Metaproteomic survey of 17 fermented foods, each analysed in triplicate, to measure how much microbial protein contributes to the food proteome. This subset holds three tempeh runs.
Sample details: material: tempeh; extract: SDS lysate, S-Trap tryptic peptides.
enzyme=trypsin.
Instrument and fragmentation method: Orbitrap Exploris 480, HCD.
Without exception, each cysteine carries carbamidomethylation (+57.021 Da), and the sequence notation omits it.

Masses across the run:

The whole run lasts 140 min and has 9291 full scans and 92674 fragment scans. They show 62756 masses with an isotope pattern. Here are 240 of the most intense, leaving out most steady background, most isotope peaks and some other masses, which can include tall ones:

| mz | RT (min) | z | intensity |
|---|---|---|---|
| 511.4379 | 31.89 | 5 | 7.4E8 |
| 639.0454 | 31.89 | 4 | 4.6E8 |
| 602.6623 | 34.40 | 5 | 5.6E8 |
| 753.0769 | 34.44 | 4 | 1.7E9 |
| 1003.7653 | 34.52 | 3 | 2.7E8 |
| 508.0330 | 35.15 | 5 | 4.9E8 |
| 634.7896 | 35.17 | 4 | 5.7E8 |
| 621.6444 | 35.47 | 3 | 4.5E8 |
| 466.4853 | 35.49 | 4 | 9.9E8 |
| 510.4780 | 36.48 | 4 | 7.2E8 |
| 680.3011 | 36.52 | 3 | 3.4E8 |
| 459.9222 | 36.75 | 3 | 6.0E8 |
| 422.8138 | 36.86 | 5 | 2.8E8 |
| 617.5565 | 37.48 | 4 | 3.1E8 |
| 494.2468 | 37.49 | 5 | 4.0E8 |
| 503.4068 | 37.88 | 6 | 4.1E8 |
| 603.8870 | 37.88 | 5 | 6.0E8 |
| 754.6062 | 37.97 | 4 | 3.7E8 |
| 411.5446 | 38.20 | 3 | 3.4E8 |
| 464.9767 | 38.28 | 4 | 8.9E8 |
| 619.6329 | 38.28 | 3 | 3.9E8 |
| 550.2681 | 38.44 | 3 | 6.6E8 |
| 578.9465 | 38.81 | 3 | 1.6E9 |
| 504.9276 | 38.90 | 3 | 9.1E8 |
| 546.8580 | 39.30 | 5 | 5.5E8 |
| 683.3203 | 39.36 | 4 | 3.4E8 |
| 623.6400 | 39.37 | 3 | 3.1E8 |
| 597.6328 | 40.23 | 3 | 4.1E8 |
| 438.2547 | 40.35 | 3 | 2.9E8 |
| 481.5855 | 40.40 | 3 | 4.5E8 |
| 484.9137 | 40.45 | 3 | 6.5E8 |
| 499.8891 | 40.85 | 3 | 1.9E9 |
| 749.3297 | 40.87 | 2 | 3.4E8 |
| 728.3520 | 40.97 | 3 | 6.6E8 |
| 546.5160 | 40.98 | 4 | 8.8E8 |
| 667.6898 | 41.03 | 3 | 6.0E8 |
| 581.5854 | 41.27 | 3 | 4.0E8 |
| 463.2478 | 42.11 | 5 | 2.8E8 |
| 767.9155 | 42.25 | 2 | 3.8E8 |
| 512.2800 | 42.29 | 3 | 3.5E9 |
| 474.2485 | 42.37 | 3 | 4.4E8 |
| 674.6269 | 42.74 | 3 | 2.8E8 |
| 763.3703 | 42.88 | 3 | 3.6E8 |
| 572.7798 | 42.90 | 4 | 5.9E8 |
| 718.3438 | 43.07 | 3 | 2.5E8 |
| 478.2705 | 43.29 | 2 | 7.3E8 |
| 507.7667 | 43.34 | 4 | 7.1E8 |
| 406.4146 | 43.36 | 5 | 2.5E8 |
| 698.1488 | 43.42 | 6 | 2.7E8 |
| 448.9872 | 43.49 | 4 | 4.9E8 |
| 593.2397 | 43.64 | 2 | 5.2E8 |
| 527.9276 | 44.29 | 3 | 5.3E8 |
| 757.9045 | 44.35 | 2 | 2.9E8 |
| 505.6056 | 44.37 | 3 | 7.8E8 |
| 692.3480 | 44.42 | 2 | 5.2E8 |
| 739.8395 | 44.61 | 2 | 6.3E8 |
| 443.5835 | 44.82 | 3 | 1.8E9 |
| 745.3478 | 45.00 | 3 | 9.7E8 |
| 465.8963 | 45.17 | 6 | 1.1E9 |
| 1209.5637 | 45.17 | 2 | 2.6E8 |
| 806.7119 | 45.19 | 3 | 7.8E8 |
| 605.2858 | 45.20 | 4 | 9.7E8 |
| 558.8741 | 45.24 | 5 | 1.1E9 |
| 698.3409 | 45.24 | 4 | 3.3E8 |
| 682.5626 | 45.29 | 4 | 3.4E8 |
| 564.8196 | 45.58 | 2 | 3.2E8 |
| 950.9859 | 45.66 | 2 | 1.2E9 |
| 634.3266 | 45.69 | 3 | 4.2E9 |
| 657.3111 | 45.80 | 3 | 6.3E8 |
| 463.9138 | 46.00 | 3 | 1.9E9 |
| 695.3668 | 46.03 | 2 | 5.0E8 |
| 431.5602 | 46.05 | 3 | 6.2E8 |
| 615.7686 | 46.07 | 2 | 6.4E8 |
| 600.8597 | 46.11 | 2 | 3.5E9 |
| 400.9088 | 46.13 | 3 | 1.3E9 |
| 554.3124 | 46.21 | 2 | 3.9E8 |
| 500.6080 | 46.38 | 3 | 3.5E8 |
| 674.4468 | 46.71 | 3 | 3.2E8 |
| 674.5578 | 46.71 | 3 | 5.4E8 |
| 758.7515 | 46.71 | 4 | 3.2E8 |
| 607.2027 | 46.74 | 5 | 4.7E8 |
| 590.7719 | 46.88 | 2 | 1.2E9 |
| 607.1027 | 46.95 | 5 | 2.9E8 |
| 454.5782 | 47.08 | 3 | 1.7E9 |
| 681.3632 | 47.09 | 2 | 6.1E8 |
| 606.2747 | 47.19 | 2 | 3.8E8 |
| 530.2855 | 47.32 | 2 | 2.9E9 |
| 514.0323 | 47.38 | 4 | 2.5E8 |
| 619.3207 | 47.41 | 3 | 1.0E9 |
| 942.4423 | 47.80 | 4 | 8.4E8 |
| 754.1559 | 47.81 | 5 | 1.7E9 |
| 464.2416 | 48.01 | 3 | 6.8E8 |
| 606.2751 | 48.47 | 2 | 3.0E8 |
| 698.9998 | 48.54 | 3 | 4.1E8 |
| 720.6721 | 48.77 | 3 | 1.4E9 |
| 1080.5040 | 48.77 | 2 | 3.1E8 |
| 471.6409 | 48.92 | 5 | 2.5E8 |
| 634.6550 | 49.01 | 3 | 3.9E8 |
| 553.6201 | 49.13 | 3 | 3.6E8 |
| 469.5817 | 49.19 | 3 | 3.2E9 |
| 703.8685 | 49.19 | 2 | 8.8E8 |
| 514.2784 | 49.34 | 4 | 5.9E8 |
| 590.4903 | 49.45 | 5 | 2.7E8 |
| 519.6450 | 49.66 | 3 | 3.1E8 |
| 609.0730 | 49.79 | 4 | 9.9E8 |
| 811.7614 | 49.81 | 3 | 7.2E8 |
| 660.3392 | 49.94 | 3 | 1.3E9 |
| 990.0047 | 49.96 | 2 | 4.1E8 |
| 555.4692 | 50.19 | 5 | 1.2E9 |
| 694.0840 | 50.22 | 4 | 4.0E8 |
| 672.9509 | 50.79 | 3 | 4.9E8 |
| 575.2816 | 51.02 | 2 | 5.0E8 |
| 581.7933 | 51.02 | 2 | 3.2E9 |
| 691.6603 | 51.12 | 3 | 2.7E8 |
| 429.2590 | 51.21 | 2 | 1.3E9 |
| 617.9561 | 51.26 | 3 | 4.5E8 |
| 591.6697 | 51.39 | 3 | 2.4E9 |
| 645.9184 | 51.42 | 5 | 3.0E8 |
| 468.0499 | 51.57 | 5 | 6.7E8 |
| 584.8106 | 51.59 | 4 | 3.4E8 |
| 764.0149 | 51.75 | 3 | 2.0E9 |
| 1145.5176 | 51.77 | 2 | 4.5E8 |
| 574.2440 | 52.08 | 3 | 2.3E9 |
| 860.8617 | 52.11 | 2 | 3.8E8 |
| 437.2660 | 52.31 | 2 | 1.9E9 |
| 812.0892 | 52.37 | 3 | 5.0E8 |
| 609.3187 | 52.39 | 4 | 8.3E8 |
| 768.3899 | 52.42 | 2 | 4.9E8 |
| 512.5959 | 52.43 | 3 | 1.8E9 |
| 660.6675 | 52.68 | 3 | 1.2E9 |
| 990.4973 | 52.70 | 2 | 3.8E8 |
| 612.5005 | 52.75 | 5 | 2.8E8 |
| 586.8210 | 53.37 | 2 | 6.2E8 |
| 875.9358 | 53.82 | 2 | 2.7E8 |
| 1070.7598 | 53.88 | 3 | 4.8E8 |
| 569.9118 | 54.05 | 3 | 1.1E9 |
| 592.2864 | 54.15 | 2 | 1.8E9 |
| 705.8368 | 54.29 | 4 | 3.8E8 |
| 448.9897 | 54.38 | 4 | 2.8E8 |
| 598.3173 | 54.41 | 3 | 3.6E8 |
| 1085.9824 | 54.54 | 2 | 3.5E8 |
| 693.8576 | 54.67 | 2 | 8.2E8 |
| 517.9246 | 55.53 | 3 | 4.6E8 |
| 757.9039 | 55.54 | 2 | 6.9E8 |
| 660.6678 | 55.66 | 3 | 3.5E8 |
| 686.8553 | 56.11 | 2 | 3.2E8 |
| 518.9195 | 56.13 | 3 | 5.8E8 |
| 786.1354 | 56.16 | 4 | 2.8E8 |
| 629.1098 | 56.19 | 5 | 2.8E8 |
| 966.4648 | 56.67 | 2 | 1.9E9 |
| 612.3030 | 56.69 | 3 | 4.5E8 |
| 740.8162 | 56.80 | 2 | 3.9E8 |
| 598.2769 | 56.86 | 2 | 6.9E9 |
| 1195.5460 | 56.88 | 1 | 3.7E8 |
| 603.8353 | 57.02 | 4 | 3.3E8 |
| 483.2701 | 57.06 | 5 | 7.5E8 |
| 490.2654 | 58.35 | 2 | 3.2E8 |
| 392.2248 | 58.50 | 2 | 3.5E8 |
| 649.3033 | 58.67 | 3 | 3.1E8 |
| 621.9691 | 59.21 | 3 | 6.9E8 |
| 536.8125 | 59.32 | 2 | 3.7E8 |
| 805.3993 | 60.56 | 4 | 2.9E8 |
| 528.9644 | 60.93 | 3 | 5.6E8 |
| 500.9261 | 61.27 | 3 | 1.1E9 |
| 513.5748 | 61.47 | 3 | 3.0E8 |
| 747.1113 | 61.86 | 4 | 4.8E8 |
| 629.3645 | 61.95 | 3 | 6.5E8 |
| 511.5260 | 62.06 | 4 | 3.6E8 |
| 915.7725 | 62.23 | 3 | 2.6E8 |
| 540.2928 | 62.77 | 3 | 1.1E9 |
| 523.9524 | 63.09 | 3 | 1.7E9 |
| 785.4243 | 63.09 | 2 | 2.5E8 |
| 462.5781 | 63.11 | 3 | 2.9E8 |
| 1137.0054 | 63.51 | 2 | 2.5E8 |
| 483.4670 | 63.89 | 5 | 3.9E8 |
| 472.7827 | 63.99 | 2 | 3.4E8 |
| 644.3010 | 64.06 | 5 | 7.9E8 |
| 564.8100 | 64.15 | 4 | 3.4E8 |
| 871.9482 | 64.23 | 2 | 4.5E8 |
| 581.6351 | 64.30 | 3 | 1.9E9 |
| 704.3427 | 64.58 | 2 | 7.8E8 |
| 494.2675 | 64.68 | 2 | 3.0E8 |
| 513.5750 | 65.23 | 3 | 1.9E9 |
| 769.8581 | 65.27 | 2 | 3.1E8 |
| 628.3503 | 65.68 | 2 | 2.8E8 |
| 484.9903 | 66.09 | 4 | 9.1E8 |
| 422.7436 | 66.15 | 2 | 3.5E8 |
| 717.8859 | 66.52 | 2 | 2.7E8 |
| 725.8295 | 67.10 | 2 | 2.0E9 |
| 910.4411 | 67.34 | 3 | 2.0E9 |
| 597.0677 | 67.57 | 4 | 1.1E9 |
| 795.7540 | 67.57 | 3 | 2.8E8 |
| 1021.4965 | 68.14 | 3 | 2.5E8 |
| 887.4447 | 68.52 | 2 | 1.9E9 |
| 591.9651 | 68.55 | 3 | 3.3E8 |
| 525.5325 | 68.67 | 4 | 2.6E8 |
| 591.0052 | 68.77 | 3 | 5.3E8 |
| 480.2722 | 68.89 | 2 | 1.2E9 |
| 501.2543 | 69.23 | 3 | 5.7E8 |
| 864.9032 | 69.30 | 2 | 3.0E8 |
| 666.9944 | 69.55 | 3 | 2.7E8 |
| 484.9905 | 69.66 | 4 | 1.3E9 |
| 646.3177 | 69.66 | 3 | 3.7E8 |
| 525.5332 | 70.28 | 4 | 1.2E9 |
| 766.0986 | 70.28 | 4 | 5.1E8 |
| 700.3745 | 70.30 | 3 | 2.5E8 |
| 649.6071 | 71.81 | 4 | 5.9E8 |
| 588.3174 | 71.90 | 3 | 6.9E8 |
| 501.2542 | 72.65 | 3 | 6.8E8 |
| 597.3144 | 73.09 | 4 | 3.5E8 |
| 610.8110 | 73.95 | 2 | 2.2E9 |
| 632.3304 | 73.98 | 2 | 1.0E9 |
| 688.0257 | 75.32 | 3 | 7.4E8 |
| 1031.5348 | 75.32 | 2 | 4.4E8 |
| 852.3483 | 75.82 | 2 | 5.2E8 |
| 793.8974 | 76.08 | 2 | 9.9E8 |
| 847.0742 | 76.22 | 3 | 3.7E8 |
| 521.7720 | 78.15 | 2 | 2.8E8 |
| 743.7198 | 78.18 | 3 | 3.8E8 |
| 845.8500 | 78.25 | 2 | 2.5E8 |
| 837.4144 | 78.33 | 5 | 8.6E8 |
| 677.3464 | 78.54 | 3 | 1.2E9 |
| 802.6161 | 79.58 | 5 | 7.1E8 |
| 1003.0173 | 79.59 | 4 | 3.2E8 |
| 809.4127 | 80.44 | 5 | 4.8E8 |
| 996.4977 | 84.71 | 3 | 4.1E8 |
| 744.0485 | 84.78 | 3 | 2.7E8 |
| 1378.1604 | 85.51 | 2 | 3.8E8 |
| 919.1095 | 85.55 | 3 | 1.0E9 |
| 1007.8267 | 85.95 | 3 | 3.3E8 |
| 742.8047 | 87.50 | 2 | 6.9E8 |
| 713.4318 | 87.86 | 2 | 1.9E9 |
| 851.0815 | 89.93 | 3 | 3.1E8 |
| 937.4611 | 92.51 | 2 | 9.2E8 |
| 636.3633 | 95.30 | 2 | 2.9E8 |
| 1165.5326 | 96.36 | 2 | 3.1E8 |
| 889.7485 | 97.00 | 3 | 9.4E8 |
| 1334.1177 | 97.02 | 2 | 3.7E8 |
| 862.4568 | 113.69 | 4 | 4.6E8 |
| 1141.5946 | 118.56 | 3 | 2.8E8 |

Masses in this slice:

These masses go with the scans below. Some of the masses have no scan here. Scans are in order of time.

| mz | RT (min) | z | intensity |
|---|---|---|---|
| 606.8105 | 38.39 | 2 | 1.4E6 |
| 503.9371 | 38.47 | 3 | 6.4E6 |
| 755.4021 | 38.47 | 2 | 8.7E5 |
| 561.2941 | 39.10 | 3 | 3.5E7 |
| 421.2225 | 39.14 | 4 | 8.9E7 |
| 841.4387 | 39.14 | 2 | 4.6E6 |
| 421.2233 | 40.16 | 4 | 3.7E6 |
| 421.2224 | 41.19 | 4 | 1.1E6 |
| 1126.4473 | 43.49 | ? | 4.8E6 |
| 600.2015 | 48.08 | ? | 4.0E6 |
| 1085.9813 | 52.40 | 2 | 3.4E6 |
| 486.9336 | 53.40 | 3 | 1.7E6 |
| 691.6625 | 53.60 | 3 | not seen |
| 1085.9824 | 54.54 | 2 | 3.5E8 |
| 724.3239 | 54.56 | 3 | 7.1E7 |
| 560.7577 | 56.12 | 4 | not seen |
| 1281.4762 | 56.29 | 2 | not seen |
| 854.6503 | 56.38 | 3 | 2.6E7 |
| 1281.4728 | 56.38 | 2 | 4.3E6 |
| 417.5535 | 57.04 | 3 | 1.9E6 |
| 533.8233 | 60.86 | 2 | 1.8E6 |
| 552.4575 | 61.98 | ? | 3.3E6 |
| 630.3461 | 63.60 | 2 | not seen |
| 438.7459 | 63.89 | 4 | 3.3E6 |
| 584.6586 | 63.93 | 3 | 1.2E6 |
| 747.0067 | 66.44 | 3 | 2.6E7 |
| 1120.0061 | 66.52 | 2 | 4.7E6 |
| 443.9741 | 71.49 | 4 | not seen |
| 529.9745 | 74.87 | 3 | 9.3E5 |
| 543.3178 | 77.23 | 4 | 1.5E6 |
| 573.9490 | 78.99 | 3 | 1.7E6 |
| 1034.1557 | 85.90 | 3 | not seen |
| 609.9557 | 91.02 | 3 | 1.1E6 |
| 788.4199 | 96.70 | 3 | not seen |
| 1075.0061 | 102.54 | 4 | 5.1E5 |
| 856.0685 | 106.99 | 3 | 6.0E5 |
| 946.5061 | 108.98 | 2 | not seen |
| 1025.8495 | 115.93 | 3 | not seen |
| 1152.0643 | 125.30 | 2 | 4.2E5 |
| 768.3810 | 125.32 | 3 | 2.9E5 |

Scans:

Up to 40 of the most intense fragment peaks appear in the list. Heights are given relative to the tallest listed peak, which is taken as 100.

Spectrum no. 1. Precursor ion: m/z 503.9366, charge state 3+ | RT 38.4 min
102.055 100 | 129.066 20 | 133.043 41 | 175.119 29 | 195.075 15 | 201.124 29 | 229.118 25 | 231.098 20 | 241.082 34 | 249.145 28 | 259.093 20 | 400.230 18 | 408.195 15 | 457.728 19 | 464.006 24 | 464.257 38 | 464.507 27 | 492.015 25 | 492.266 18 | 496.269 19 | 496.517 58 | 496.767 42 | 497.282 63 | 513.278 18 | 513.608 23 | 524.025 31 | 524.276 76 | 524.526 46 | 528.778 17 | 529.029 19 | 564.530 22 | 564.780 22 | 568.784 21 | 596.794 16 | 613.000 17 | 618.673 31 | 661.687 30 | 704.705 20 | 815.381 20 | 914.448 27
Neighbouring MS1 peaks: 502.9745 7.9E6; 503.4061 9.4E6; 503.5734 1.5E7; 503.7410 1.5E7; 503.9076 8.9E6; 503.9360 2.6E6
Peak annotations:
- 102.055: imm E
- 175.119: y1
- 249.145: y5²⁺
- 400.230: y4
- 408.195: b7²⁺
- 457.728: b8²⁺
- 497.282: y5
- 815.381: b7
- 914.448: b8
Potential peptides: {"THRYEAGVVPPGAR": 0.85, "something else": 0.15}

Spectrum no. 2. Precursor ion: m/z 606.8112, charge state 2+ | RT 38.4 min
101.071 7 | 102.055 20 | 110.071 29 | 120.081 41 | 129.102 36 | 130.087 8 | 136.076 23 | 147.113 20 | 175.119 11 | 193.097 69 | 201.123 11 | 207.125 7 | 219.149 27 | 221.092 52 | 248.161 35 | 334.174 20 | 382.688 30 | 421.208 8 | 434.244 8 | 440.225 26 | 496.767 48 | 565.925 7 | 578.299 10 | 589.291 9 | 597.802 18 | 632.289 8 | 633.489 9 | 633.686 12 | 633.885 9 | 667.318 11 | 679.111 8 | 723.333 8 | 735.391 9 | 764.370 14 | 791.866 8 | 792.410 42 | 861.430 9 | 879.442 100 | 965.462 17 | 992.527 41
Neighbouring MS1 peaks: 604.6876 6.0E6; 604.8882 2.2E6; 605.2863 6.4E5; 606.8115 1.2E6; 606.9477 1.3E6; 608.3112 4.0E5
Peak annotations:
- 102.055: imm E
- 129.102: y1-H2O
- 130.087: y1-NH3
- 136.076: imm Y
- 147.113: y1
- 193.097: a2
- 201.123: int(LS)
- 221.092: b2
- 248.161: y2
- 334.174: b3
- 421.208: b4
- 440.225: y8²⁺
- 496.767: y9²⁺
- 578.299: y10²⁺
- 597.802: precursor-H2O²⁺
- 735.391: y6
- 792.410: y7
- 861.430: y8-H2O
- 879.442: y8
- 965.462: b9
- 992.527: y9
Potential peptides: {"GYLSGKTEETK": 0.99}

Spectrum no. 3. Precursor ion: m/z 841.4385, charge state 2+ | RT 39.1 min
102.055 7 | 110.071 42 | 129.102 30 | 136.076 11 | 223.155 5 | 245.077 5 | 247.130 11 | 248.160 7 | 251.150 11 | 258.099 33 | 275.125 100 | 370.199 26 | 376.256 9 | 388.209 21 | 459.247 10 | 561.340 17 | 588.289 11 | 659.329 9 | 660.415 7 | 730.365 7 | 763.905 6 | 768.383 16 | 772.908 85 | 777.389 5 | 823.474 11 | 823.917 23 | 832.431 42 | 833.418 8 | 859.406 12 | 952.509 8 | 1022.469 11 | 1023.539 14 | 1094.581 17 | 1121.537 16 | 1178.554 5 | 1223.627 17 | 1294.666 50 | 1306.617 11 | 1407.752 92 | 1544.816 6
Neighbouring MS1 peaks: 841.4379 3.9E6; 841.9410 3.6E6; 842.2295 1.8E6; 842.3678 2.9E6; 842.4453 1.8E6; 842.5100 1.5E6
Peak annotations:
- 102.055: imm E
- 110.071: imm H
- 129.102: y1-H2O
- 136.076: imm Y
- 223.155: int(HL-CO)
- 247.130: a2
- 248.160: y2
- 251.150: int(HL)
- 275.125: b2
- 370.199: b3-H2O
- 376.256: y3
- 388.209: b3
- 459.247: b4
- 561.340: y5
- 588.289: b5
- 659.329: b6
- 730.365: b7
- 763.905: y14-H2O²⁺
- 768.383: b14²⁺
- 772.908: y14²⁺
- 823.474: y7
- 832.431: precursor-H2O²⁺
- 859.406: b8
- 952.509: y8
- 1022.469: b9
- 1023.539: y9
- 1094.581: y10
- 1121.537: b10
- 1178.554: b11
- 1223.627: y11
- 1294.666: y12
- 1306.617: b12
- 1407.752: y13
- 1544.816: y14
Potential peptides: {"HHLAEAAEYVGQKTK": 0.99}

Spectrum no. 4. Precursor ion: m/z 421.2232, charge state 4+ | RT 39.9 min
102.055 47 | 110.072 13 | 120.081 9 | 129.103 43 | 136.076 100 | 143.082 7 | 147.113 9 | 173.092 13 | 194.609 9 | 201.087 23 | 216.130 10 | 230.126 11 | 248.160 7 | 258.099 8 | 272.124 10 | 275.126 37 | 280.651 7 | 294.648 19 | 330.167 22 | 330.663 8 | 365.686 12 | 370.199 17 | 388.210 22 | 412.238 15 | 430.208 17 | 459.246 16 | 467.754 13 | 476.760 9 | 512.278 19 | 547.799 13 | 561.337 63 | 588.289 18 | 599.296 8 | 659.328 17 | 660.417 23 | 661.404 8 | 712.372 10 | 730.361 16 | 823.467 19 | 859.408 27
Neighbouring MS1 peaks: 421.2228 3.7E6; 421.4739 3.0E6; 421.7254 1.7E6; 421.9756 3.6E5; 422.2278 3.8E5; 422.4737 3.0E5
The same neutral mass as scan 3, in a different charge state. The peaks in common include scan 3's b4, b5, b6, b7, b8, y2, y5 and y7.
Peak annotations:
- 102.055: imm E
- 110.072: imm H
- 129.103: y1-H2O
- 136.076: imm Y
- 143.082: int(AA)
- 147.113: y1
- 173.092: int(AE-CO)
- 194.609: b3²⁺
- 201.087: int(AE)
- 230.126: b4²⁺
- 248.160: y2
- 272.124: int(AEA)
- 275.126: b2
- 294.648: b5²⁺
- 330.167: b6²⁺
- 365.686: b7²⁺
- 370.199: b3-H2O
- 388.210: b3
- 412.238: y7²⁺
- 430.208: b8²⁺
- 459.246: b4
- 467.754: y8-H2O²⁺
- 476.760: y8²⁺
- 512.278: y9²⁺
- 547.799: y10²⁺
- 561.337: y5
- 588.289: b5
- 659.328: b6
- 730.361: b7
- 823.467: y7
- 859.408: b8
Potential peptides: {"HHLAEAAEYVGQKTK": 0.99}

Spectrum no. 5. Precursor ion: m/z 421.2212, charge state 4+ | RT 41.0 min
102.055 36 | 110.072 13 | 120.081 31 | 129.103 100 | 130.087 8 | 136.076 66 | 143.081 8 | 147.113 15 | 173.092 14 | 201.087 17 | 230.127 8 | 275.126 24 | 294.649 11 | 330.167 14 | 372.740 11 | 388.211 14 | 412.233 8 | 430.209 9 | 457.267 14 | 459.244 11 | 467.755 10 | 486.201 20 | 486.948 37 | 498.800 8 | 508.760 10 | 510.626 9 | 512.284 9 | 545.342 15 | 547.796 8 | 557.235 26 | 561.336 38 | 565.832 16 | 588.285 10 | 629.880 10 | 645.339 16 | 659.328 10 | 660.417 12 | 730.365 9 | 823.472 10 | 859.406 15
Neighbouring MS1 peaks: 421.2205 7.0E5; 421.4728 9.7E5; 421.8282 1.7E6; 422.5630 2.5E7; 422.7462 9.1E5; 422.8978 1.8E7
Same neutral mass as scan 3, at another charge, but 2 min later. Shared peaks include scan 3's b3, b4, b5, b6, b7, b8, y5 and y7.
Peak annotations:
- 102.055: imm E
- 110.072: imm H
- 129.103: y1-H2O
- 130.087: y1-NH3
- 136.076: imm Y
- 143.081: int(AA)
- 147.113: y1
- 173.092: int(AE-CO)
- 201.087: int(AE)
- 230.127: b4²⁺
- 275.126: b2
- 294.649: b5²⁺
- 330.167: b6²⁺
- 388.211: b3
- 412.233: y7²⁺
- 430.209: b8²⁺
- 459.244: b4
- 467.755: y8-H2O²⁺
- 512.284: y9²⁺
- 547.796: y10²⁺
- 561.336: y5
- 588.285: b5
- 659.328: b6
- 730.365: b7
- 823.472: y7
- 859.406: b8
Potential peptides: {"HHLAEAAEYVGQKTK": 0.99}

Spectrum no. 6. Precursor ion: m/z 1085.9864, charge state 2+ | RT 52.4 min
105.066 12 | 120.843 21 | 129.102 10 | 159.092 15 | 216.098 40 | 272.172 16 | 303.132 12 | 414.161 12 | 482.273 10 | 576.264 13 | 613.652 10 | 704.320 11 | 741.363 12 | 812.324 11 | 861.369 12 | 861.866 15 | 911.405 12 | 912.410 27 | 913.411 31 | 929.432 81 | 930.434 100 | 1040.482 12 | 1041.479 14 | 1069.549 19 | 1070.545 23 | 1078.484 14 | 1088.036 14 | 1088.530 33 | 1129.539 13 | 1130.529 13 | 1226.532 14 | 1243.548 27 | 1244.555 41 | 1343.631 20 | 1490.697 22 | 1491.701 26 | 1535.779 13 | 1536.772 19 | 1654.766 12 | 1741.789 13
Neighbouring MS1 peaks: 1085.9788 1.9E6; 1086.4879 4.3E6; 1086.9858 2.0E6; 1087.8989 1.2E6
Peak annotations:
- 216.098: b2
- 303.132: b3
- 414.161: b4-H2O
- 482.273: int(PQQK)
- 576.264: y5
- 704.320: y6
- 912.410: y8-NH3
- 929.432: y8
- 1226.532: y11-NH3
- 1243.548: y11
- 1244.555: y11 isotope
Potential peptides: {"SQSESYFVDAQPQQKEEGN": 0.90}

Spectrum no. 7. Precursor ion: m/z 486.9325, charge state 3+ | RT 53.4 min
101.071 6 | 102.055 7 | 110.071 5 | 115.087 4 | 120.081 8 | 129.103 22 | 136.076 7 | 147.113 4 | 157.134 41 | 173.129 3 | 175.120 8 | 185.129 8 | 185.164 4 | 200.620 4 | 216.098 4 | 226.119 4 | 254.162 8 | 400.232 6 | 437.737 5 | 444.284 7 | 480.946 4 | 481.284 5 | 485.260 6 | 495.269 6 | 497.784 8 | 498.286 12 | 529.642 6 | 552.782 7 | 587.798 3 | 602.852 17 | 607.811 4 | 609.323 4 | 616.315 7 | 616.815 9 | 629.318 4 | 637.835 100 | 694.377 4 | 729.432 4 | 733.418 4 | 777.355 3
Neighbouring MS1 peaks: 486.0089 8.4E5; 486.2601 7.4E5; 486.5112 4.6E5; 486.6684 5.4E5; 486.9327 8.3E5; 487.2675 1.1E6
Peak annotations:
- 120.081: imm F
- 157.134: a2
- 175.120: y1
- 185.129: b2
- 200.620: y4²⁺
- 216.098: int(GAS)
- 226.119: int(PAG)
- 400.232: y4
- 495.269: y10²⁺
- 552.782: y11²⁺
- 609.323: y12²⁺
- 629.318: y13-NH3²⁺
- 637.835: y13²⁺
- 694.377: y14²⁺
Potential peptides: {"AIGIDRFGASAPAGR": 0.99}

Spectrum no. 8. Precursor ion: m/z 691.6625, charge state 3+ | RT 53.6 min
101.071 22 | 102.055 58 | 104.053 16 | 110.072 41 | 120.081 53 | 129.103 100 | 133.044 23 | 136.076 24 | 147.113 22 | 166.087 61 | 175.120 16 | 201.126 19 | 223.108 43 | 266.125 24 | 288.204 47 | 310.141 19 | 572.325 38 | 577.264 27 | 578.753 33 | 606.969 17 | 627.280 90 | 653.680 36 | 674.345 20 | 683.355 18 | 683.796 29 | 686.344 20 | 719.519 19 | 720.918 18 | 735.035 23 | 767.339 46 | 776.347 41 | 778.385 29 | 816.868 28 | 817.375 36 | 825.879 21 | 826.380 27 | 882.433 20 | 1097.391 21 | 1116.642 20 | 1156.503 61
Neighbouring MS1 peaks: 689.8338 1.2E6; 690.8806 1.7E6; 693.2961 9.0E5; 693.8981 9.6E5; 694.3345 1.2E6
Peak annotations:
- 101.071: imm Q
- 102.055: imm E
- 110.072: imm H
- 120.081: b2-H2O²⁺
- 166.087: y1
- 223.108: y2
- 310.141: y3
- 767.339: b14-H2O²⁺
- 776.347: b14²⁺
- 816.868: b15-H2O²⁺
- 817.375: b15-NH3²⁺
- 825.879: b15²⁺
- 826.380: b15²⁺ isotope
Potential peptides: {"KQGQHQQQEEEGGSVLSGF": 0.90}

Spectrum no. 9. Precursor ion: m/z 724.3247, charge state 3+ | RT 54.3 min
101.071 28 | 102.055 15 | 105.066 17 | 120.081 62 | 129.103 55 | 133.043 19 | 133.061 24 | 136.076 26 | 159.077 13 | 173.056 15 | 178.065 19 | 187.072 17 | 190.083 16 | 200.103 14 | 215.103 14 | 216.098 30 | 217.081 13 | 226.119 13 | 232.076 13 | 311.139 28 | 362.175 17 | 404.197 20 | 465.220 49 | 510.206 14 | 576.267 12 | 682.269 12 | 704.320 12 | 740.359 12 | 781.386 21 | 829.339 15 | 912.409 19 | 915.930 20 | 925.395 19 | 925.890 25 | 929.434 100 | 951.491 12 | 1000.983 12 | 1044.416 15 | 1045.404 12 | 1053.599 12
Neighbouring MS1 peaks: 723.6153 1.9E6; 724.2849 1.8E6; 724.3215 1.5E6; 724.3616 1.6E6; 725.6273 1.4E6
Same neutral mass as scan 6, at another charge, but 2 min later. Shared peaks include that scan's b2, y5, y6 and y8.
Peak annotations:
- 101.071: imm Q
- 102.055: imm E
- 120.081: imm F
- 133.061: y1
- 136.076: imm Y
- 159.077: int(DA-CO)
- 173.056: y2-NH3
- 187.072: int(DA)
- 190.083: y2
- 200.103: int(AQ)
- 215.103: int(VD)
- 216.098: b2
- 217.081: int(SE)
- 226.119: int(QP)
- 311.139: int(YF)
- 362.175: int(FVD)
- 465.220: y8²⁺
- 576.267: y5
- 682.269: b6
- 704.320: y6
- 740.359: int(PQQKEE)
- 829.339: b7
- 912.409: y8-NH3
- 929.434: y8
Potential peptides: {"SQSESYFVDAQPQQKEEGN": 0.90}

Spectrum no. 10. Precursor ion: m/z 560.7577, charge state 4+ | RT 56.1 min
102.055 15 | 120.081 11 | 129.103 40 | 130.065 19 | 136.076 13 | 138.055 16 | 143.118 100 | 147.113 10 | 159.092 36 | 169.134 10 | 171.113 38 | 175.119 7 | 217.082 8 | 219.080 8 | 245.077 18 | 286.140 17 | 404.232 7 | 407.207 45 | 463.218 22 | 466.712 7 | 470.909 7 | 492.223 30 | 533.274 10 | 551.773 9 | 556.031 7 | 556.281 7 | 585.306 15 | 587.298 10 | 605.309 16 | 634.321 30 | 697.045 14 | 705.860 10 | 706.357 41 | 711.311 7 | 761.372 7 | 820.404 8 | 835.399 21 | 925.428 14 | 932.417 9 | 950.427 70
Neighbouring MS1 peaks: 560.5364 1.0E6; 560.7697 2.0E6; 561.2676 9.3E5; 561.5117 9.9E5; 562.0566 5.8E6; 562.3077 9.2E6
Peak annotations:
- 102.055: imm E
- 129.103: y1-H2O
- 147.113: y1
- 159.092: imm W
- 404.232: y3
- 466.712: b9²⁺
- 533.274: y4
- 634.321: y5
- 820.404: y6
- 932.417: b9
Potential peptides: {"AMETGKEGQEAAESWTEWAK picked at isotope +1": 0.90}

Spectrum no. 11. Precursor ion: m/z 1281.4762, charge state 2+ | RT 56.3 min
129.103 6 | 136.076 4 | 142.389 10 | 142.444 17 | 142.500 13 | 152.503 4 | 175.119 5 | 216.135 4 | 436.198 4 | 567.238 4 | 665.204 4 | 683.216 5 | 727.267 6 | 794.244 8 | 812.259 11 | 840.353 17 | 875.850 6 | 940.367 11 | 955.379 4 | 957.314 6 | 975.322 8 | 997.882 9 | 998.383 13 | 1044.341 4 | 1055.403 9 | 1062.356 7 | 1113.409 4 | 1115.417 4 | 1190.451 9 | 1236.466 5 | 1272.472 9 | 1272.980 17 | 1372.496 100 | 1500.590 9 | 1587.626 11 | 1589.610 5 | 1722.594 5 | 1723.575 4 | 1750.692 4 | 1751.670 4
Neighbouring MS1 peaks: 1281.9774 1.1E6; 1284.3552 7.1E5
Peak annotations:
- 136.076: imm Y
- 175.119: y1
- 216.135: int(SK)
- 436.198: y3
- 567.238: y4
- 665.204: b6-H2O
- 683.216: b6
- 727.267: y5
- 794.244: b7-H2O
- 812.259: b7
- 840.353: y6
- 875.850: y13²⁺
- 940.367: y14²⁺
- 955.379: y7
- 957.314: b8-H2O
- 975.322: b8
- 997.882: y15²⁺
- 998.383: y15²⁺ isotope
- 1044.341: b9-H2O
- 1055.403: y16²⁺
- 1062.356: b9
- 1115.417: y8
- 1190.451: b10
- 1272.472: precursor-H2O²⁺
- 1272.980: precursor-H2O²⁺ isotope
- 1372.496: y10
- 1500.590: y11
- 1587.626: y12
- 1722.594: b14
- 1750.692: y13
Potential peptides: {"SSYDDDEYSKPCCDLCMCTR": 0.99}

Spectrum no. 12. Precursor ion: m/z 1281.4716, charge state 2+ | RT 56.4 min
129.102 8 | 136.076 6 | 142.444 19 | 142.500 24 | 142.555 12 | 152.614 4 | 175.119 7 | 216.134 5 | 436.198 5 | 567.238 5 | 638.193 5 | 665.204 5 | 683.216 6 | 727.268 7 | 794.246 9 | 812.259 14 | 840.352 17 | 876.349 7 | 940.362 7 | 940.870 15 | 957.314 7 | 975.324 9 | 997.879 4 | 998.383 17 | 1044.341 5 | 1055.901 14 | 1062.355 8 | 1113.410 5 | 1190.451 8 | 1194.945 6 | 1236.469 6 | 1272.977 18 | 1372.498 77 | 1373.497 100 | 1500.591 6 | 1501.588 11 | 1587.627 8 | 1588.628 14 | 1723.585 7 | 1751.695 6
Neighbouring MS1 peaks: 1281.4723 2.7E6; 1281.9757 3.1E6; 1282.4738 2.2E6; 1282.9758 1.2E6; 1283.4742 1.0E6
The same precursor as scan 11 and at about the same time. The peaks in common include scan 11's y4, y5, y6, y10, y11, y12, y14²⁺ and y15²⁺.
Peak annotations:
- 136.076: imm Y
- 175.119: y1
- 216.134: int(SK)
- 436.198: y3
- 567.238: y4
- 665.204: b6-H2O
- 683.216: b6
- 727.268: y5
- 794.246: b7-H2O
- 812.259: b7
- 840.352: y6
- 940.362: y14²⁺
- 940.870: y14²⁺ isotope
- 957.314: b8-H2O
- 975.324: b8
- 997.879: y15²⁺
- 1044.341: b9-H2O
- 1062.355: b9
- 1190.451: b10
- 1372.498: y10
- 1373.497: y10 isotope
- 1500.591: y11
- 1501.588: y11 isotope
- 1587.627: y12
- 1588.628: y12 isotope
Potential peptides: {"SSYDDDEYSKPCCDLCMCTR": 0.99}

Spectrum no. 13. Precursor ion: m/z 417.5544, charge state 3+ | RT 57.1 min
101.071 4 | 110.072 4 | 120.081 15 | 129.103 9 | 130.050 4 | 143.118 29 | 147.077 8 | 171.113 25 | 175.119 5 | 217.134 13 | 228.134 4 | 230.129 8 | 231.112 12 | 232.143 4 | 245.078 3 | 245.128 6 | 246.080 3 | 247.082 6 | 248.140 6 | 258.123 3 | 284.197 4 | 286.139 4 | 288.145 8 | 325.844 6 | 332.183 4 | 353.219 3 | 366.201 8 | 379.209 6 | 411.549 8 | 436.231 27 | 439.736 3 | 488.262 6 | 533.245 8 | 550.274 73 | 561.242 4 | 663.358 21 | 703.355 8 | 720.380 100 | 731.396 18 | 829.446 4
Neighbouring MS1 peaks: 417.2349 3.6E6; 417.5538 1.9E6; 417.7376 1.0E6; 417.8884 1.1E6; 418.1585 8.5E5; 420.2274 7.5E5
Peak annotations:
- 101.071: a1
- 110.072: imm H
- 120.081: imm F
- 130.050: y1-NH3
- 147.077: y1
- 231.112: y4-NH3²⁺
- 248.140: a2
- 258.123: b2-H2O
- 325.844: y8³⁺
- 366.201: y6²⁺
- 411.549: precursor-H2O³⁺
- 439.736: y7²⁺
- 488.262: y8²⁺
- 731.396: y6
Potential peptides: {"QFPFPRPPHQ": 0.85, "something else": 0.15}

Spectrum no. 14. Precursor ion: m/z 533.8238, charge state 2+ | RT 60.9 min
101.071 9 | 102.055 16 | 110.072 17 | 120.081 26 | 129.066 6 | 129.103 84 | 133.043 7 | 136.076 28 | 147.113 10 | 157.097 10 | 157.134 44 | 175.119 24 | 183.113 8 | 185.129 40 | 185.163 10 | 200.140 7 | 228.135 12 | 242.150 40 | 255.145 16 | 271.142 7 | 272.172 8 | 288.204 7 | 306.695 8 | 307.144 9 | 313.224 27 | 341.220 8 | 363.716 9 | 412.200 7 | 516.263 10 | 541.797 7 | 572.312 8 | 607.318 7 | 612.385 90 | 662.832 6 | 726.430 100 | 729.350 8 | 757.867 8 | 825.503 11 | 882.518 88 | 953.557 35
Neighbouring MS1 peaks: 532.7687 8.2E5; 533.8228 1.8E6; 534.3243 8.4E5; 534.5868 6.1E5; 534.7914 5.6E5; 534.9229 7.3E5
Peak annotations:
- 101.071: int(AG-CO)
- 129.066: int(AG)
- 129.103: int(GV-CO)
- 157.097: int(GV)
- 157.134: a2
- 175.119: y1
- 185.129: b2
- 200.140: int(NL-CO)
- 228.135: int(NL)
- 242.150: b3
- 271.142: int(GVN)
- 288.204: y2
- 306.695: y5²⁺
- 313.224: a4
- 341.220: b4
- 363.716: y6²⁺
- 612.385: y5
- 726.430: y6
- 825.503: y7
- 882.518: y8
- 953.557: y9
Potential peptides: {"LAGVNPNLIR": 0.99}

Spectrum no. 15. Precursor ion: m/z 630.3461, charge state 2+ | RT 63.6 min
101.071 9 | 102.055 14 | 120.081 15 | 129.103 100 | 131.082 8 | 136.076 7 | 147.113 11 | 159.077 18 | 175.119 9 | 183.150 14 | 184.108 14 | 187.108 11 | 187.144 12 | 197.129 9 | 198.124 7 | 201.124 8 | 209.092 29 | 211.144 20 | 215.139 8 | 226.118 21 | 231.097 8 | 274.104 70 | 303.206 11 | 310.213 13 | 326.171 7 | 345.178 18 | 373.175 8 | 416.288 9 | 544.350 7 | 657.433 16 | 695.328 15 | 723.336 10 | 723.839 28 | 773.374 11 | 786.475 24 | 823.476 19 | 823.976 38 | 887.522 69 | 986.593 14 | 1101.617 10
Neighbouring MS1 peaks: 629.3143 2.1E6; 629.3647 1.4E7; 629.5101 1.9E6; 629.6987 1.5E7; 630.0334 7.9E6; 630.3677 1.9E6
Peak annotations:
- 101.071: imm Q
- 102.055: imm E
- 129.103: y1-H2O
- 131.082: a2
- 147.113: y1
- 159.077: b2
- 274.104: b3
- 303.206: y3
- 345.178: a4
- 373.175: b4
- 416.288: y4
- 544.350: y5
- 657.433: y6
- 786.475: y7
- 887.522: y8
- 986.593: y9
- 1101.617: y10
Potential peptides: {"TGDVTELQIGVK": 0.99}

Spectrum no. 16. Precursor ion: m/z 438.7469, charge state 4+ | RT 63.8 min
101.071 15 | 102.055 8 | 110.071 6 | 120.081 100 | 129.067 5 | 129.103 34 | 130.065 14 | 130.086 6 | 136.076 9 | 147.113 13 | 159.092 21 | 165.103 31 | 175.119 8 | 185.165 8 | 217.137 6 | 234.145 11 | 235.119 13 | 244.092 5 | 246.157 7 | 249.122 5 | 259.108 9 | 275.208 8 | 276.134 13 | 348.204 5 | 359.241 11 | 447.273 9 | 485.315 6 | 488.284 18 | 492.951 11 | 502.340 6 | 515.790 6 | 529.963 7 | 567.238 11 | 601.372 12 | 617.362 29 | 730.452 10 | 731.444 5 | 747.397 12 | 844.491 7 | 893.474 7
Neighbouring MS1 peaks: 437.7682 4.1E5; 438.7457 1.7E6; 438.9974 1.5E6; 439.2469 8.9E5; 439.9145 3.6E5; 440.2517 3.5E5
Peak annotations:
- 101.071: imm Q
- 110.071: imm H
- 120.081: imm F
- 129.103: y1-H2O
- 130.086: y1-NH3
- 147.113: y1
- 159.092: imm W
- 235.119: int(PH)
- 244.092: int(DQ)
- 259.108: b2-NH3
- 275.208: y2
- 276.134: b2
- 348.204: int(PHL)
- 447.273: int(PHLV)
- 485.315: y4-NH3
- 492.951: y12³⁺
- 502.340: y4
- 515.790: y8²⁺
- 617.362: y5
- 730.452: y6
- 747.397: int(PHLVWN)
- 844.491: y7
Potential peptides: {"FQPHLVWNIDQVKK": 0.99}

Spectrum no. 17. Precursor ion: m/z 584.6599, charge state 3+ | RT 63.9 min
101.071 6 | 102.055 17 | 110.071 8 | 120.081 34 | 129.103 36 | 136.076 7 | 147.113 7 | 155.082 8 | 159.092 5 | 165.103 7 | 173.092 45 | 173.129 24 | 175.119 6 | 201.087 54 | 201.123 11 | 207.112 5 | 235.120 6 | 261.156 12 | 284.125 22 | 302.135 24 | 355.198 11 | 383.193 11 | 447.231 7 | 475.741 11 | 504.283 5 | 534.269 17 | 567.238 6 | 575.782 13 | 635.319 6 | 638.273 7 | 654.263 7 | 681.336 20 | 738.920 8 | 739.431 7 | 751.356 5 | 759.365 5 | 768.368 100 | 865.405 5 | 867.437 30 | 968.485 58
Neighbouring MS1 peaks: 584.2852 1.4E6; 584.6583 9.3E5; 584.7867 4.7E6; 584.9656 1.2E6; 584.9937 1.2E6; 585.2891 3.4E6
Peak annotations:
- 101.071: imm Q
- 110.071: imm H
- 120.081: imm F
- 129.103: y1-H2O
- 147.113: y1
- 159.092: imm W
- 681.336: b11-NH3²⁺
- 738.920: y12²⁺
Potential peptides: {"FQPHLVWNIDQVKK": 0.60, "something else": 0.40}

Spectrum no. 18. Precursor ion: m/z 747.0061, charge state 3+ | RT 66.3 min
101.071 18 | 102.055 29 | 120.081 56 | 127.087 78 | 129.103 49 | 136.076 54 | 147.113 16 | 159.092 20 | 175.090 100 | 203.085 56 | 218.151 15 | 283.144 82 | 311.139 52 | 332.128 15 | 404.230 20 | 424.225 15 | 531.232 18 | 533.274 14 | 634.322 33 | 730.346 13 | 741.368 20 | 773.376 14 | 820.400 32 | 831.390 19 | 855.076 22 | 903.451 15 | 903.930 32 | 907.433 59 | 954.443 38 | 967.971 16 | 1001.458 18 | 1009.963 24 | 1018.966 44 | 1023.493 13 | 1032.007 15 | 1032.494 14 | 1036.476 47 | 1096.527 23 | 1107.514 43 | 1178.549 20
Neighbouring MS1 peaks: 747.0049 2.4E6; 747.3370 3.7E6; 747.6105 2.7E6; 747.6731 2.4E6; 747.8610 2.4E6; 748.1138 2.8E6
Peak annotations:
- 101.071: imm Q
- 102.055: imm E
- 129.103: y1-H2O
- 147.113: y1
- 159.092: imm W
- 175.090: a2
- 203.085: b2
- 218.151: y2
- 332.128: b3
- 404.230: y3
- 531.232: b10²⁺
- 533.274: y4
- 634.322: y5
- 820.400: y6
- 907.433: y7
- 954.443: y17²⁺
- 1009.963: y18-H2O²⁺
- 1018.966: y18²⁺
- 1036.476: y8
- 1107.514: y9
- 1178.549: y10
Potential peptides: {"AMETGKEGQEAAESWTEWAK": 0.99}

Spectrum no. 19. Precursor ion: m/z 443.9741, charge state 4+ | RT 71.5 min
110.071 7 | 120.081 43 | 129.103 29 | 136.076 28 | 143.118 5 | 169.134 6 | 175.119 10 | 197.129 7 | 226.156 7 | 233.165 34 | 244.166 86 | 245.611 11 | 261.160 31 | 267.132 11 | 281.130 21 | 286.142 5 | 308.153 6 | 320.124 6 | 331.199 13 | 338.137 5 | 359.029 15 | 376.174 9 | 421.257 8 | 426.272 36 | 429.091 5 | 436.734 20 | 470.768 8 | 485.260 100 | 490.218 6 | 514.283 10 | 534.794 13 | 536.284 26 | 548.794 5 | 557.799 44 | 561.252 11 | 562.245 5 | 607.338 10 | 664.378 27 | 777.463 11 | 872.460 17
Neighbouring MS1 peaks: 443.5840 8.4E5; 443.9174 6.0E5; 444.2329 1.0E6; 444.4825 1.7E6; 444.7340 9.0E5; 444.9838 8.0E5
Peak annotations:
- 120.081: imm F
- 175.119: y1
- 436.734: y7²⁺
- 485.260: y8²⁺
- 872.460: y7
Potential peptides: {"MEEIMVAPPQPFEVR": 0.60, "something else": 0.40}
Apparently also in the isolation window: THHNAVSSYIKDVFR, 4+, precursor 444.23. Ions: b3 376.174, y3 421.257, b4 490.218, y4 536.284, b5 561.252, y5 664.378, y6 777.463

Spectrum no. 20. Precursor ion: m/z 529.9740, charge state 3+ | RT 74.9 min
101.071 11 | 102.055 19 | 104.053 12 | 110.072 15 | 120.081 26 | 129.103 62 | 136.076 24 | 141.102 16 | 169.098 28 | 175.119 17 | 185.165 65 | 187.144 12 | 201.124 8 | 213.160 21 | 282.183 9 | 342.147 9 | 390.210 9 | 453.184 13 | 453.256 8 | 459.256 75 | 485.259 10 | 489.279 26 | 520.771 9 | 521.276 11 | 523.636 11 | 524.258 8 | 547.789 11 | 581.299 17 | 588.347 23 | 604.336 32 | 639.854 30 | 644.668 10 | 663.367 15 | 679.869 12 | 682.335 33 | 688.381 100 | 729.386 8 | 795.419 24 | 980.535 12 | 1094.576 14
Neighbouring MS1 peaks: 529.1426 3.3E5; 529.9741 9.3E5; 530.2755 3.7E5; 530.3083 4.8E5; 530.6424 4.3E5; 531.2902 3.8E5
Peak annotations:
- 104.053: imm M
- 120.081: imm F
- 141.102: int(PA-CO)
- 169.098: int(PA)
- 175.119: y1
- 185.165: a2
- 213.160: b2
- 282.183: int(LPA)
- 453.256: y8-H2O²⁺
- 459.256: y13³⁺
- 547.789: y10²⁺
- 604.336: y11²⁺
- 639.854: y12²⁺
- 679.869: y13-NH3²⁺
- 682.335: y6
- 688.381: y13²⁺
- 795.419: y7
- 980.535: y9
- 1094.576: y10
Potential peptides: {"VLPALNGKLTGMAFR": 0.99}

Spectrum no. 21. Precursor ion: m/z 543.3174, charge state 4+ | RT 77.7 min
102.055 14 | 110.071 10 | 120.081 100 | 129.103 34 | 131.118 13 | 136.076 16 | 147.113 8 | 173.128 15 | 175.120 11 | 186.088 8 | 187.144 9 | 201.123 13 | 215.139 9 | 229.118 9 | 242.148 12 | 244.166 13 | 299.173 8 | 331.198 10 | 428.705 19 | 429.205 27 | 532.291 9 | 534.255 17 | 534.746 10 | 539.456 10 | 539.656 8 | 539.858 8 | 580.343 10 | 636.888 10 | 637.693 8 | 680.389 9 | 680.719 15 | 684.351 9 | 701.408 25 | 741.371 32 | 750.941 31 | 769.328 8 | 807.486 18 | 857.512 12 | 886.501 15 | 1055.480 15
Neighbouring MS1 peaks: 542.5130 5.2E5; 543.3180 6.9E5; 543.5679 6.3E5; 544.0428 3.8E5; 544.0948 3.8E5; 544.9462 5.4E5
Peak annotations:
- 102.055: imm E
- 129.103: y1-H2O
- 147.113: y1
- 201.123: y4-NH3²⁺
- 242.148: b2
- 580.343: y10²⁺
- 636.888: y11²⁺
- 701.408: y12²⁺
- 750.941: y13²⁺
- 807.486: y14²⁺
Potential peptides: {"LQESVIVEISKEQIRALSK": 0.90}

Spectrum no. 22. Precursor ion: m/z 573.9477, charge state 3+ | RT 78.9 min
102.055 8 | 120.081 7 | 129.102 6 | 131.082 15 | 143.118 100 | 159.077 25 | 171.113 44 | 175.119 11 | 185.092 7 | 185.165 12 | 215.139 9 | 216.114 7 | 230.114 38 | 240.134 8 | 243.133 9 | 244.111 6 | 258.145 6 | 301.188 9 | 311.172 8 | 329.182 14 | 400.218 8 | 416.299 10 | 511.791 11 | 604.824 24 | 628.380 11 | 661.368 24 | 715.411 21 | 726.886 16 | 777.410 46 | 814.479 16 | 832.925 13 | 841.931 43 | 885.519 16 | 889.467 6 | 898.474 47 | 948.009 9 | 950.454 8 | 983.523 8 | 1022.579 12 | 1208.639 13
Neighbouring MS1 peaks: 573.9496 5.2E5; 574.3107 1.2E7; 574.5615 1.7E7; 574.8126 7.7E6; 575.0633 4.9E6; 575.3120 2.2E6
Peak annotations:
- 102.055: imm E
- 175.119: y1
- 216.114: a2
- 244.111: b2
- 950.454: y8
Potential peptides: {"GWDQGLLGMCLGEKR": 0.60, "something else": 0.40}
Apparently also in the isolation window: AVSAAVLETMIGEHAVSPDLKR, 4+, precursor 574.31. Ions: b2 171.113, b3 258.145, b4 329.182, b5 400.218, y3 416.299, y5 628.380, y6 715.411, y7 814.479, y8 885.519, y9 1022.579, y11 1208.639

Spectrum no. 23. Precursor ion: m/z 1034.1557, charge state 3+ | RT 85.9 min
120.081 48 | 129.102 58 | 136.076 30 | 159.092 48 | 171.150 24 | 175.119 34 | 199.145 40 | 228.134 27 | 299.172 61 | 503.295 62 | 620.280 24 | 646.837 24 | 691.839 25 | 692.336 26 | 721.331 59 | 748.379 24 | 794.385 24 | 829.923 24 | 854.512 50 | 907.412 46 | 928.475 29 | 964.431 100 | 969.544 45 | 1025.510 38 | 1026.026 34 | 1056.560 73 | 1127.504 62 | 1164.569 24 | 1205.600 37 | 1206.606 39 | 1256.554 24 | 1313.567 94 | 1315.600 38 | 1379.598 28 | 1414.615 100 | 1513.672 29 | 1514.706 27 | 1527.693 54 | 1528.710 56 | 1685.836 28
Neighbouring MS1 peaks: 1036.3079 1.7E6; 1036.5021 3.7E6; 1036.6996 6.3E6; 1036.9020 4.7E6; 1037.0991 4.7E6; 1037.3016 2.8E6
Peak annotations:
- 136.076: imm Y
- 159.092: imm W
- 171.150: a2
- 175.119: y1
- 199.145: b2
- 620.280: y5
- 721.331: y6
- 854.512: b8
- 907.412: y7
- 964.431: y8
- 969.544: b9
- 1056.560: b10
- 1127.504: y9
- 1256.554: y10
- 1313.567: y11
- 1414.615: y12
- 1513.672: y13
- 1685.836: b15
Potential peptides: {"VVVSDRVVDSPCCLVTGEYGWTANMER picked at isotope +1": 0.99}

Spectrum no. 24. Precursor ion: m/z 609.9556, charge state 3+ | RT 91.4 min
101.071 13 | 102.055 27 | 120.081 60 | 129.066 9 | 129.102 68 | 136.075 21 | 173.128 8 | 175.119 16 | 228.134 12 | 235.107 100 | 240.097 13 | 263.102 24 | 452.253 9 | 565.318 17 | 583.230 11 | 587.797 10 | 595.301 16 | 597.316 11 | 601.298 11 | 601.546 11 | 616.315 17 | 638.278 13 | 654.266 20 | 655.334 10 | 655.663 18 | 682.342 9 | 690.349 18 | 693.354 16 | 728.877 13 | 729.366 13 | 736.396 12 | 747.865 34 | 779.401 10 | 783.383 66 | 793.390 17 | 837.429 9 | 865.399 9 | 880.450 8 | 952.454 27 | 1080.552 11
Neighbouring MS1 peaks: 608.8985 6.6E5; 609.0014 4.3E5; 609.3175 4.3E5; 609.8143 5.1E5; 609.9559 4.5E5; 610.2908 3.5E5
Peak annotations:
- 102.055: imm E
- 120.081: imm F
- 175.119: y1
- 235.107: a2
- 263.102: b2
- 595.301: y4
- 597.316: y9²⁺
- 690.349: y11²⁺
- 747.865: y12²⁺
- 783.383: y13²⁺
- 837.429: y6
- 952.454: y7
- 1080.552: y8
Potential peptides: {"DFADGELKDELFCIR": 0.99}

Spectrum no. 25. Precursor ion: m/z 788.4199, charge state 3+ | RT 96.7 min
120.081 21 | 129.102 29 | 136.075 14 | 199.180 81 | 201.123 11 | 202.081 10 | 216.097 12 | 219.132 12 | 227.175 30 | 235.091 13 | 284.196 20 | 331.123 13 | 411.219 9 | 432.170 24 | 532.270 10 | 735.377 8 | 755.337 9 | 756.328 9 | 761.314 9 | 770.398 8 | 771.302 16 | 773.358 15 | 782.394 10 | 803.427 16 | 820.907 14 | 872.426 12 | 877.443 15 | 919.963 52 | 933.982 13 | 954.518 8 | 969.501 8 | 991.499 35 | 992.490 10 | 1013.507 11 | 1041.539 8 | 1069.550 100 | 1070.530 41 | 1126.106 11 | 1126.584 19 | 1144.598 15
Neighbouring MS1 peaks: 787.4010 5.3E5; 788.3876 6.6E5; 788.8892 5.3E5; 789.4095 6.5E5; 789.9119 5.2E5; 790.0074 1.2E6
Peak annotations: nothing assigned
Potential peptides: no reliable match

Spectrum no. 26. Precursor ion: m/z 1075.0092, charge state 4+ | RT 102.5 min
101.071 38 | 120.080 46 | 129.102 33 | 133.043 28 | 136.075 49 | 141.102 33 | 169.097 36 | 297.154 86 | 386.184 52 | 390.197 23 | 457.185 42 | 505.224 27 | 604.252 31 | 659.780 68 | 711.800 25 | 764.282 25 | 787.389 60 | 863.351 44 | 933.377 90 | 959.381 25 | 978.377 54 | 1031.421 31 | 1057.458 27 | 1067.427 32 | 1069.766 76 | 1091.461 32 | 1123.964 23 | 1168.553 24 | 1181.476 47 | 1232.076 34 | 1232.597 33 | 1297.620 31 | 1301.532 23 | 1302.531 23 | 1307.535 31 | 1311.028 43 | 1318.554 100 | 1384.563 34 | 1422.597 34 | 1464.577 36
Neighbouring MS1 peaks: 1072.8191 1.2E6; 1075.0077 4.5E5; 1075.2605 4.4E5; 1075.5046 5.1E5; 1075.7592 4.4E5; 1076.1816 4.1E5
Peak annotations:
- 101.071: imm Q
- 120.080: imm F
- 136.075: imm Y
- 390.197: b7²⁺
- 711.800: y13²⁺
- 1232.076: b22²⁺
- 1297.620: b23²⁺
- 1307.535: y12-H2O
- 1422.597: y13
Potential peptides: {"RPQGQDPIKYGDVFDVYGDLAQMPIAPEDAAM[Oxidation]MQSAEAR": 0.30, "RPQGQDPIKYGDVFDVYGDLAQMPIAPEDAAMM[Oxidation]QSAEAR": 0.30, "something else": 0.40}

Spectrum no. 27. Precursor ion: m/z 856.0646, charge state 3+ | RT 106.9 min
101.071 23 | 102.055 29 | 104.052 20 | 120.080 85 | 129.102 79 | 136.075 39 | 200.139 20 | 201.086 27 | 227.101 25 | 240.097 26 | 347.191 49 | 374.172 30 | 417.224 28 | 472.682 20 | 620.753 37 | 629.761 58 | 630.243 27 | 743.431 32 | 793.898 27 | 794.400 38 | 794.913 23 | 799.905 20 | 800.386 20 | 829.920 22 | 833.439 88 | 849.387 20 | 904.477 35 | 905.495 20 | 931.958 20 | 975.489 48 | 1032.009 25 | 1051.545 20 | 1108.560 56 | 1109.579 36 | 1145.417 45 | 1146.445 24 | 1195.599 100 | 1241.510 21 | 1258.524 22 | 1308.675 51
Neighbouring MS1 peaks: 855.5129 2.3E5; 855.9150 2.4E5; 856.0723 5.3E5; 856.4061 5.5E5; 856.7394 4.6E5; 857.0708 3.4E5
Peak annotations:
- 101.071: a1
- 102.055: imm E
- 120.080: imm F
- 201.086: y2-H2O
- 227.101: int(PE)
- 240.097: b2-NH3
- 347.191: y3
- 374.172: int(PEF)
- 417.224: y7²⁺
- 833.439: y7
- 904.477: y8
- 1051.545: y9
- 1108.560: y10
- 1195.599: y11
- 1258.524: b11
- 1308.675: y12
Potential peptides: {"QQEEENEGSNILSGFAPEFLKEA": 0.90}

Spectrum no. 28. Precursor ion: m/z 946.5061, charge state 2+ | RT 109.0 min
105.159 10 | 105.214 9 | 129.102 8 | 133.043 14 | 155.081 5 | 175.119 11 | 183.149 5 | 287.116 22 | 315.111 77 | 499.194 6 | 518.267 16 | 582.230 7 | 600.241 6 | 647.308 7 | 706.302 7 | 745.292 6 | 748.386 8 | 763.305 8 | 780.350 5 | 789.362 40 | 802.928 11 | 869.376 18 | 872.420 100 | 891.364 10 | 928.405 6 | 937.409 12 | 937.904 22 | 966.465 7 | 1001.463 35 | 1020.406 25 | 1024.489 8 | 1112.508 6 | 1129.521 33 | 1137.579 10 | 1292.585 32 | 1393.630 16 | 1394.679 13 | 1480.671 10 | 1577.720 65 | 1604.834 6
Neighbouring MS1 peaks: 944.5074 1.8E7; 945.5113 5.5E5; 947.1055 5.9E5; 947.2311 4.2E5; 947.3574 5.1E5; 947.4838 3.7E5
Peak annotations:
- 129.102: y1-H2O
- 748.386: y6
- 802.928: y14²⁺
- 1024.489: y8
- 1137.579: y9
- 1604.834: y14
Potential peptides: {"STVPLTGVIFEPFEEVK": 0.60, "something else": 0.40}

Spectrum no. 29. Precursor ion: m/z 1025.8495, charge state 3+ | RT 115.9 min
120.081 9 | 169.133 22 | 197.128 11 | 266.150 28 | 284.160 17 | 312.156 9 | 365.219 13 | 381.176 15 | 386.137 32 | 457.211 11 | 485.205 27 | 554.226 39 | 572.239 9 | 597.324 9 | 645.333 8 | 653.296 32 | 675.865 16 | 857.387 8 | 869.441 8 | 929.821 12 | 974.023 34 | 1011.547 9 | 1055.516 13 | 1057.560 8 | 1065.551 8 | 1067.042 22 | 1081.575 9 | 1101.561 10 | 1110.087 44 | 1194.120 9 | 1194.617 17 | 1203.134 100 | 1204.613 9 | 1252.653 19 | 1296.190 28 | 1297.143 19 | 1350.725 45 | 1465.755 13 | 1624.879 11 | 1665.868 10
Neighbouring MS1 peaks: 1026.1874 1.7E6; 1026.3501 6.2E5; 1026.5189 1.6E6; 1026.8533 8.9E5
Peak annotations:
- 169.133: int(PV-CO)
- 197.128: int(PV)
- 266.150: int(PVS-H2O)
- 284.160: int(PVS)
- 312.156: int(DPV)
- 386.137: b3
- 457.211: a4
- 485.205: b4
- 554.226: b5-H2O
- 572.239: b5
- 597.324: int(PLATVD)
- 653.296: b6-H2O
- 675.865: y11²⁺
- 857.387: b7
- 929.821: y25³⁺
- 974.023: y17²⁺
- 1011.547: y8
- 1081.575: y19²⁺
- 1101.561: y20-NH3²⁺
- 1110.087: y20²⁺
- 1194.120: y21-H2O²⁺
- 1194.617: y21-NH3²⁺
- 1203.134: y21²⁺
- 1252.653: y22²⁺
- 1350.725: y11
- 1465.755: y12
- 1665.868: y14
Potential peptides: {"[Acetyl]-MDPVSVWGNTPLATVDPEIHDLIEKEK": 0.90}

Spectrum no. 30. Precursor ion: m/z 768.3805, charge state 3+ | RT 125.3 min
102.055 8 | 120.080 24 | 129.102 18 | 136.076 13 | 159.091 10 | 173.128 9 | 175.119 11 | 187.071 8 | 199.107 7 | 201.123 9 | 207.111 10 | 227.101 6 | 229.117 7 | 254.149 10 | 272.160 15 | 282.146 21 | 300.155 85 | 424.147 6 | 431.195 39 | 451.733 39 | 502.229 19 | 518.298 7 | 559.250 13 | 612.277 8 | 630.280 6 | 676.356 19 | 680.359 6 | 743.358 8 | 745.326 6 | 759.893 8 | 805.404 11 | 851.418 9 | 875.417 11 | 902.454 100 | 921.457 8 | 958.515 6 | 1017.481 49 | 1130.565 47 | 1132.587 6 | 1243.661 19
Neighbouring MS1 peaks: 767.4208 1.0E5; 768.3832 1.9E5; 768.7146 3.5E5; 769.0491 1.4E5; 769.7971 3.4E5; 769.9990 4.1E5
Peak annotations:
- 102.055: imm E
- 159.091: imm W
- 173.128: int(SL-CO)
- 175.119: y1
- 187.071: b2
- 199.107: int(PE-CO)
- 201.123: int(SL)
- 227.101: int(PE)
- 229.117: int(LD)
- 272.160: a3
- 282.146: b3-H2O
- 300.155: b3
- 431.195: b4
- 451.733: y8²⁺
- 502.229: b5
- 518.298: y4
- 559.250: b6
- 676.356: y6
- 745.326: b7
- 805.404: y7
- 902.454: y8
- 1017.481: y9
- 1130.565: y10
- 1243.661: y11
Potential peptides: {"[Acetyl]-GSLMAGWDSLILDPESATIER": 0.99}

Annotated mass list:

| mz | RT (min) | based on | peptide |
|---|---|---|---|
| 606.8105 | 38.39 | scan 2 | GYLSGKTEETK |
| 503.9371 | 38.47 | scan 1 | THRYEAGVVPPGAR |
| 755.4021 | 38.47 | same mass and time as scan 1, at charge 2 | THRYEAGVVPPGAR |
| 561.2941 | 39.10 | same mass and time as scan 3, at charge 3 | HHLAEAAEYVGQKTK |
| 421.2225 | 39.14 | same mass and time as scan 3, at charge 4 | HHLAEAAEYVGQKTK |
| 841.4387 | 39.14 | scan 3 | HHLAEAAEYVGQKTK |
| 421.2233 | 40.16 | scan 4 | HHLAEAAEYVGQKTK |
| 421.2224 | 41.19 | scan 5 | HHLAEAAEYVGQKTK |
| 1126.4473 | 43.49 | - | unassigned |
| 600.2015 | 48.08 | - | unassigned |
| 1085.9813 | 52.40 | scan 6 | SQSESYFVDAQPQQKEEGN |
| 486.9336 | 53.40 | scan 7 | AIGIDRFGASAPAGR |
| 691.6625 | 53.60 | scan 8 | KQGQHQQQEEEGGSVLSGF |
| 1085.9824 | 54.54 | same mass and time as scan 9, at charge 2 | SQSESYFVDAQPQQKEEGN |
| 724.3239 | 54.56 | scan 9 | SQSESYFVDAQPQQKEEGN |
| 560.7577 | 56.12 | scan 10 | AMETGKEGQEAAESWTEWAK picked at isotope +1 |
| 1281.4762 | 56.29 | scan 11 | SSYDDDEYSKPCCDLCMCTR |
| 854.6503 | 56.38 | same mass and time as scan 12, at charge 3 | SSYDDDEYSKPCCDLCMCTR |
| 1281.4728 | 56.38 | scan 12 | SSYDDDEYSKPCCDLCMCTR |
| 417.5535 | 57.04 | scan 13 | QFPFPRPPHQ |
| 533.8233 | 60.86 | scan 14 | LAGVNPNLIR |
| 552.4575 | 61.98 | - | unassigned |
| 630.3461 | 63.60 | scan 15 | TGDVTELQIGVK |
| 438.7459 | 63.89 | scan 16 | FQPHLVWNIDQVKK |
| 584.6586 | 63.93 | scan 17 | FQPHLVWNIDQVKK (uncertain) |
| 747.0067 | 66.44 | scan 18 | AMETGKEGQEAAESWTEWAK |
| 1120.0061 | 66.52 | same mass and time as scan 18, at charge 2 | AMETGKEGQEAAESWTEWAK |
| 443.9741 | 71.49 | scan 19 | MEEIMVAPPQPFEVR (uncertain) |
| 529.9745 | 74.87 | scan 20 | VLPALNGKLTGMAFR |
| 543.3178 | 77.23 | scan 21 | LQESVIVEISKEQIRALSK |
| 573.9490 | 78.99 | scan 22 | GWDQGLLGMCLGEKR (uncertain) |
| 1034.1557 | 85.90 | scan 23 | VVVSDRVVDSPCCLVTGEYGWTANMER picked at isotope +1 |
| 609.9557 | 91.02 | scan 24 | DFADGELKDELFCIR |
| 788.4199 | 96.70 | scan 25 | unassigned |
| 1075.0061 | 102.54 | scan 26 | RPQGQDPIKYGDVFDVYGDLAQMPIAPEDAAM[Oxidation]MQSAEAR (only a guess) |
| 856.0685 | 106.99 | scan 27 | QQEEENEGSNILSGFAPEFLKEA |
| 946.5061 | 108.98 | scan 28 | STVPLTGVIFEPFEEVK (uncertain) |
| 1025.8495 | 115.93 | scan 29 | [Acetyl]-MDPVSVWGNTPLATVDPEIHDLIEKEK |
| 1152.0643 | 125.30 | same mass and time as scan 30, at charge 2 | [Acetyl]-GSLMAGWDSLILDPESATIER |
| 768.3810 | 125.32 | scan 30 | [Acetyl]-GSLMAGWDSLILDPESATIER |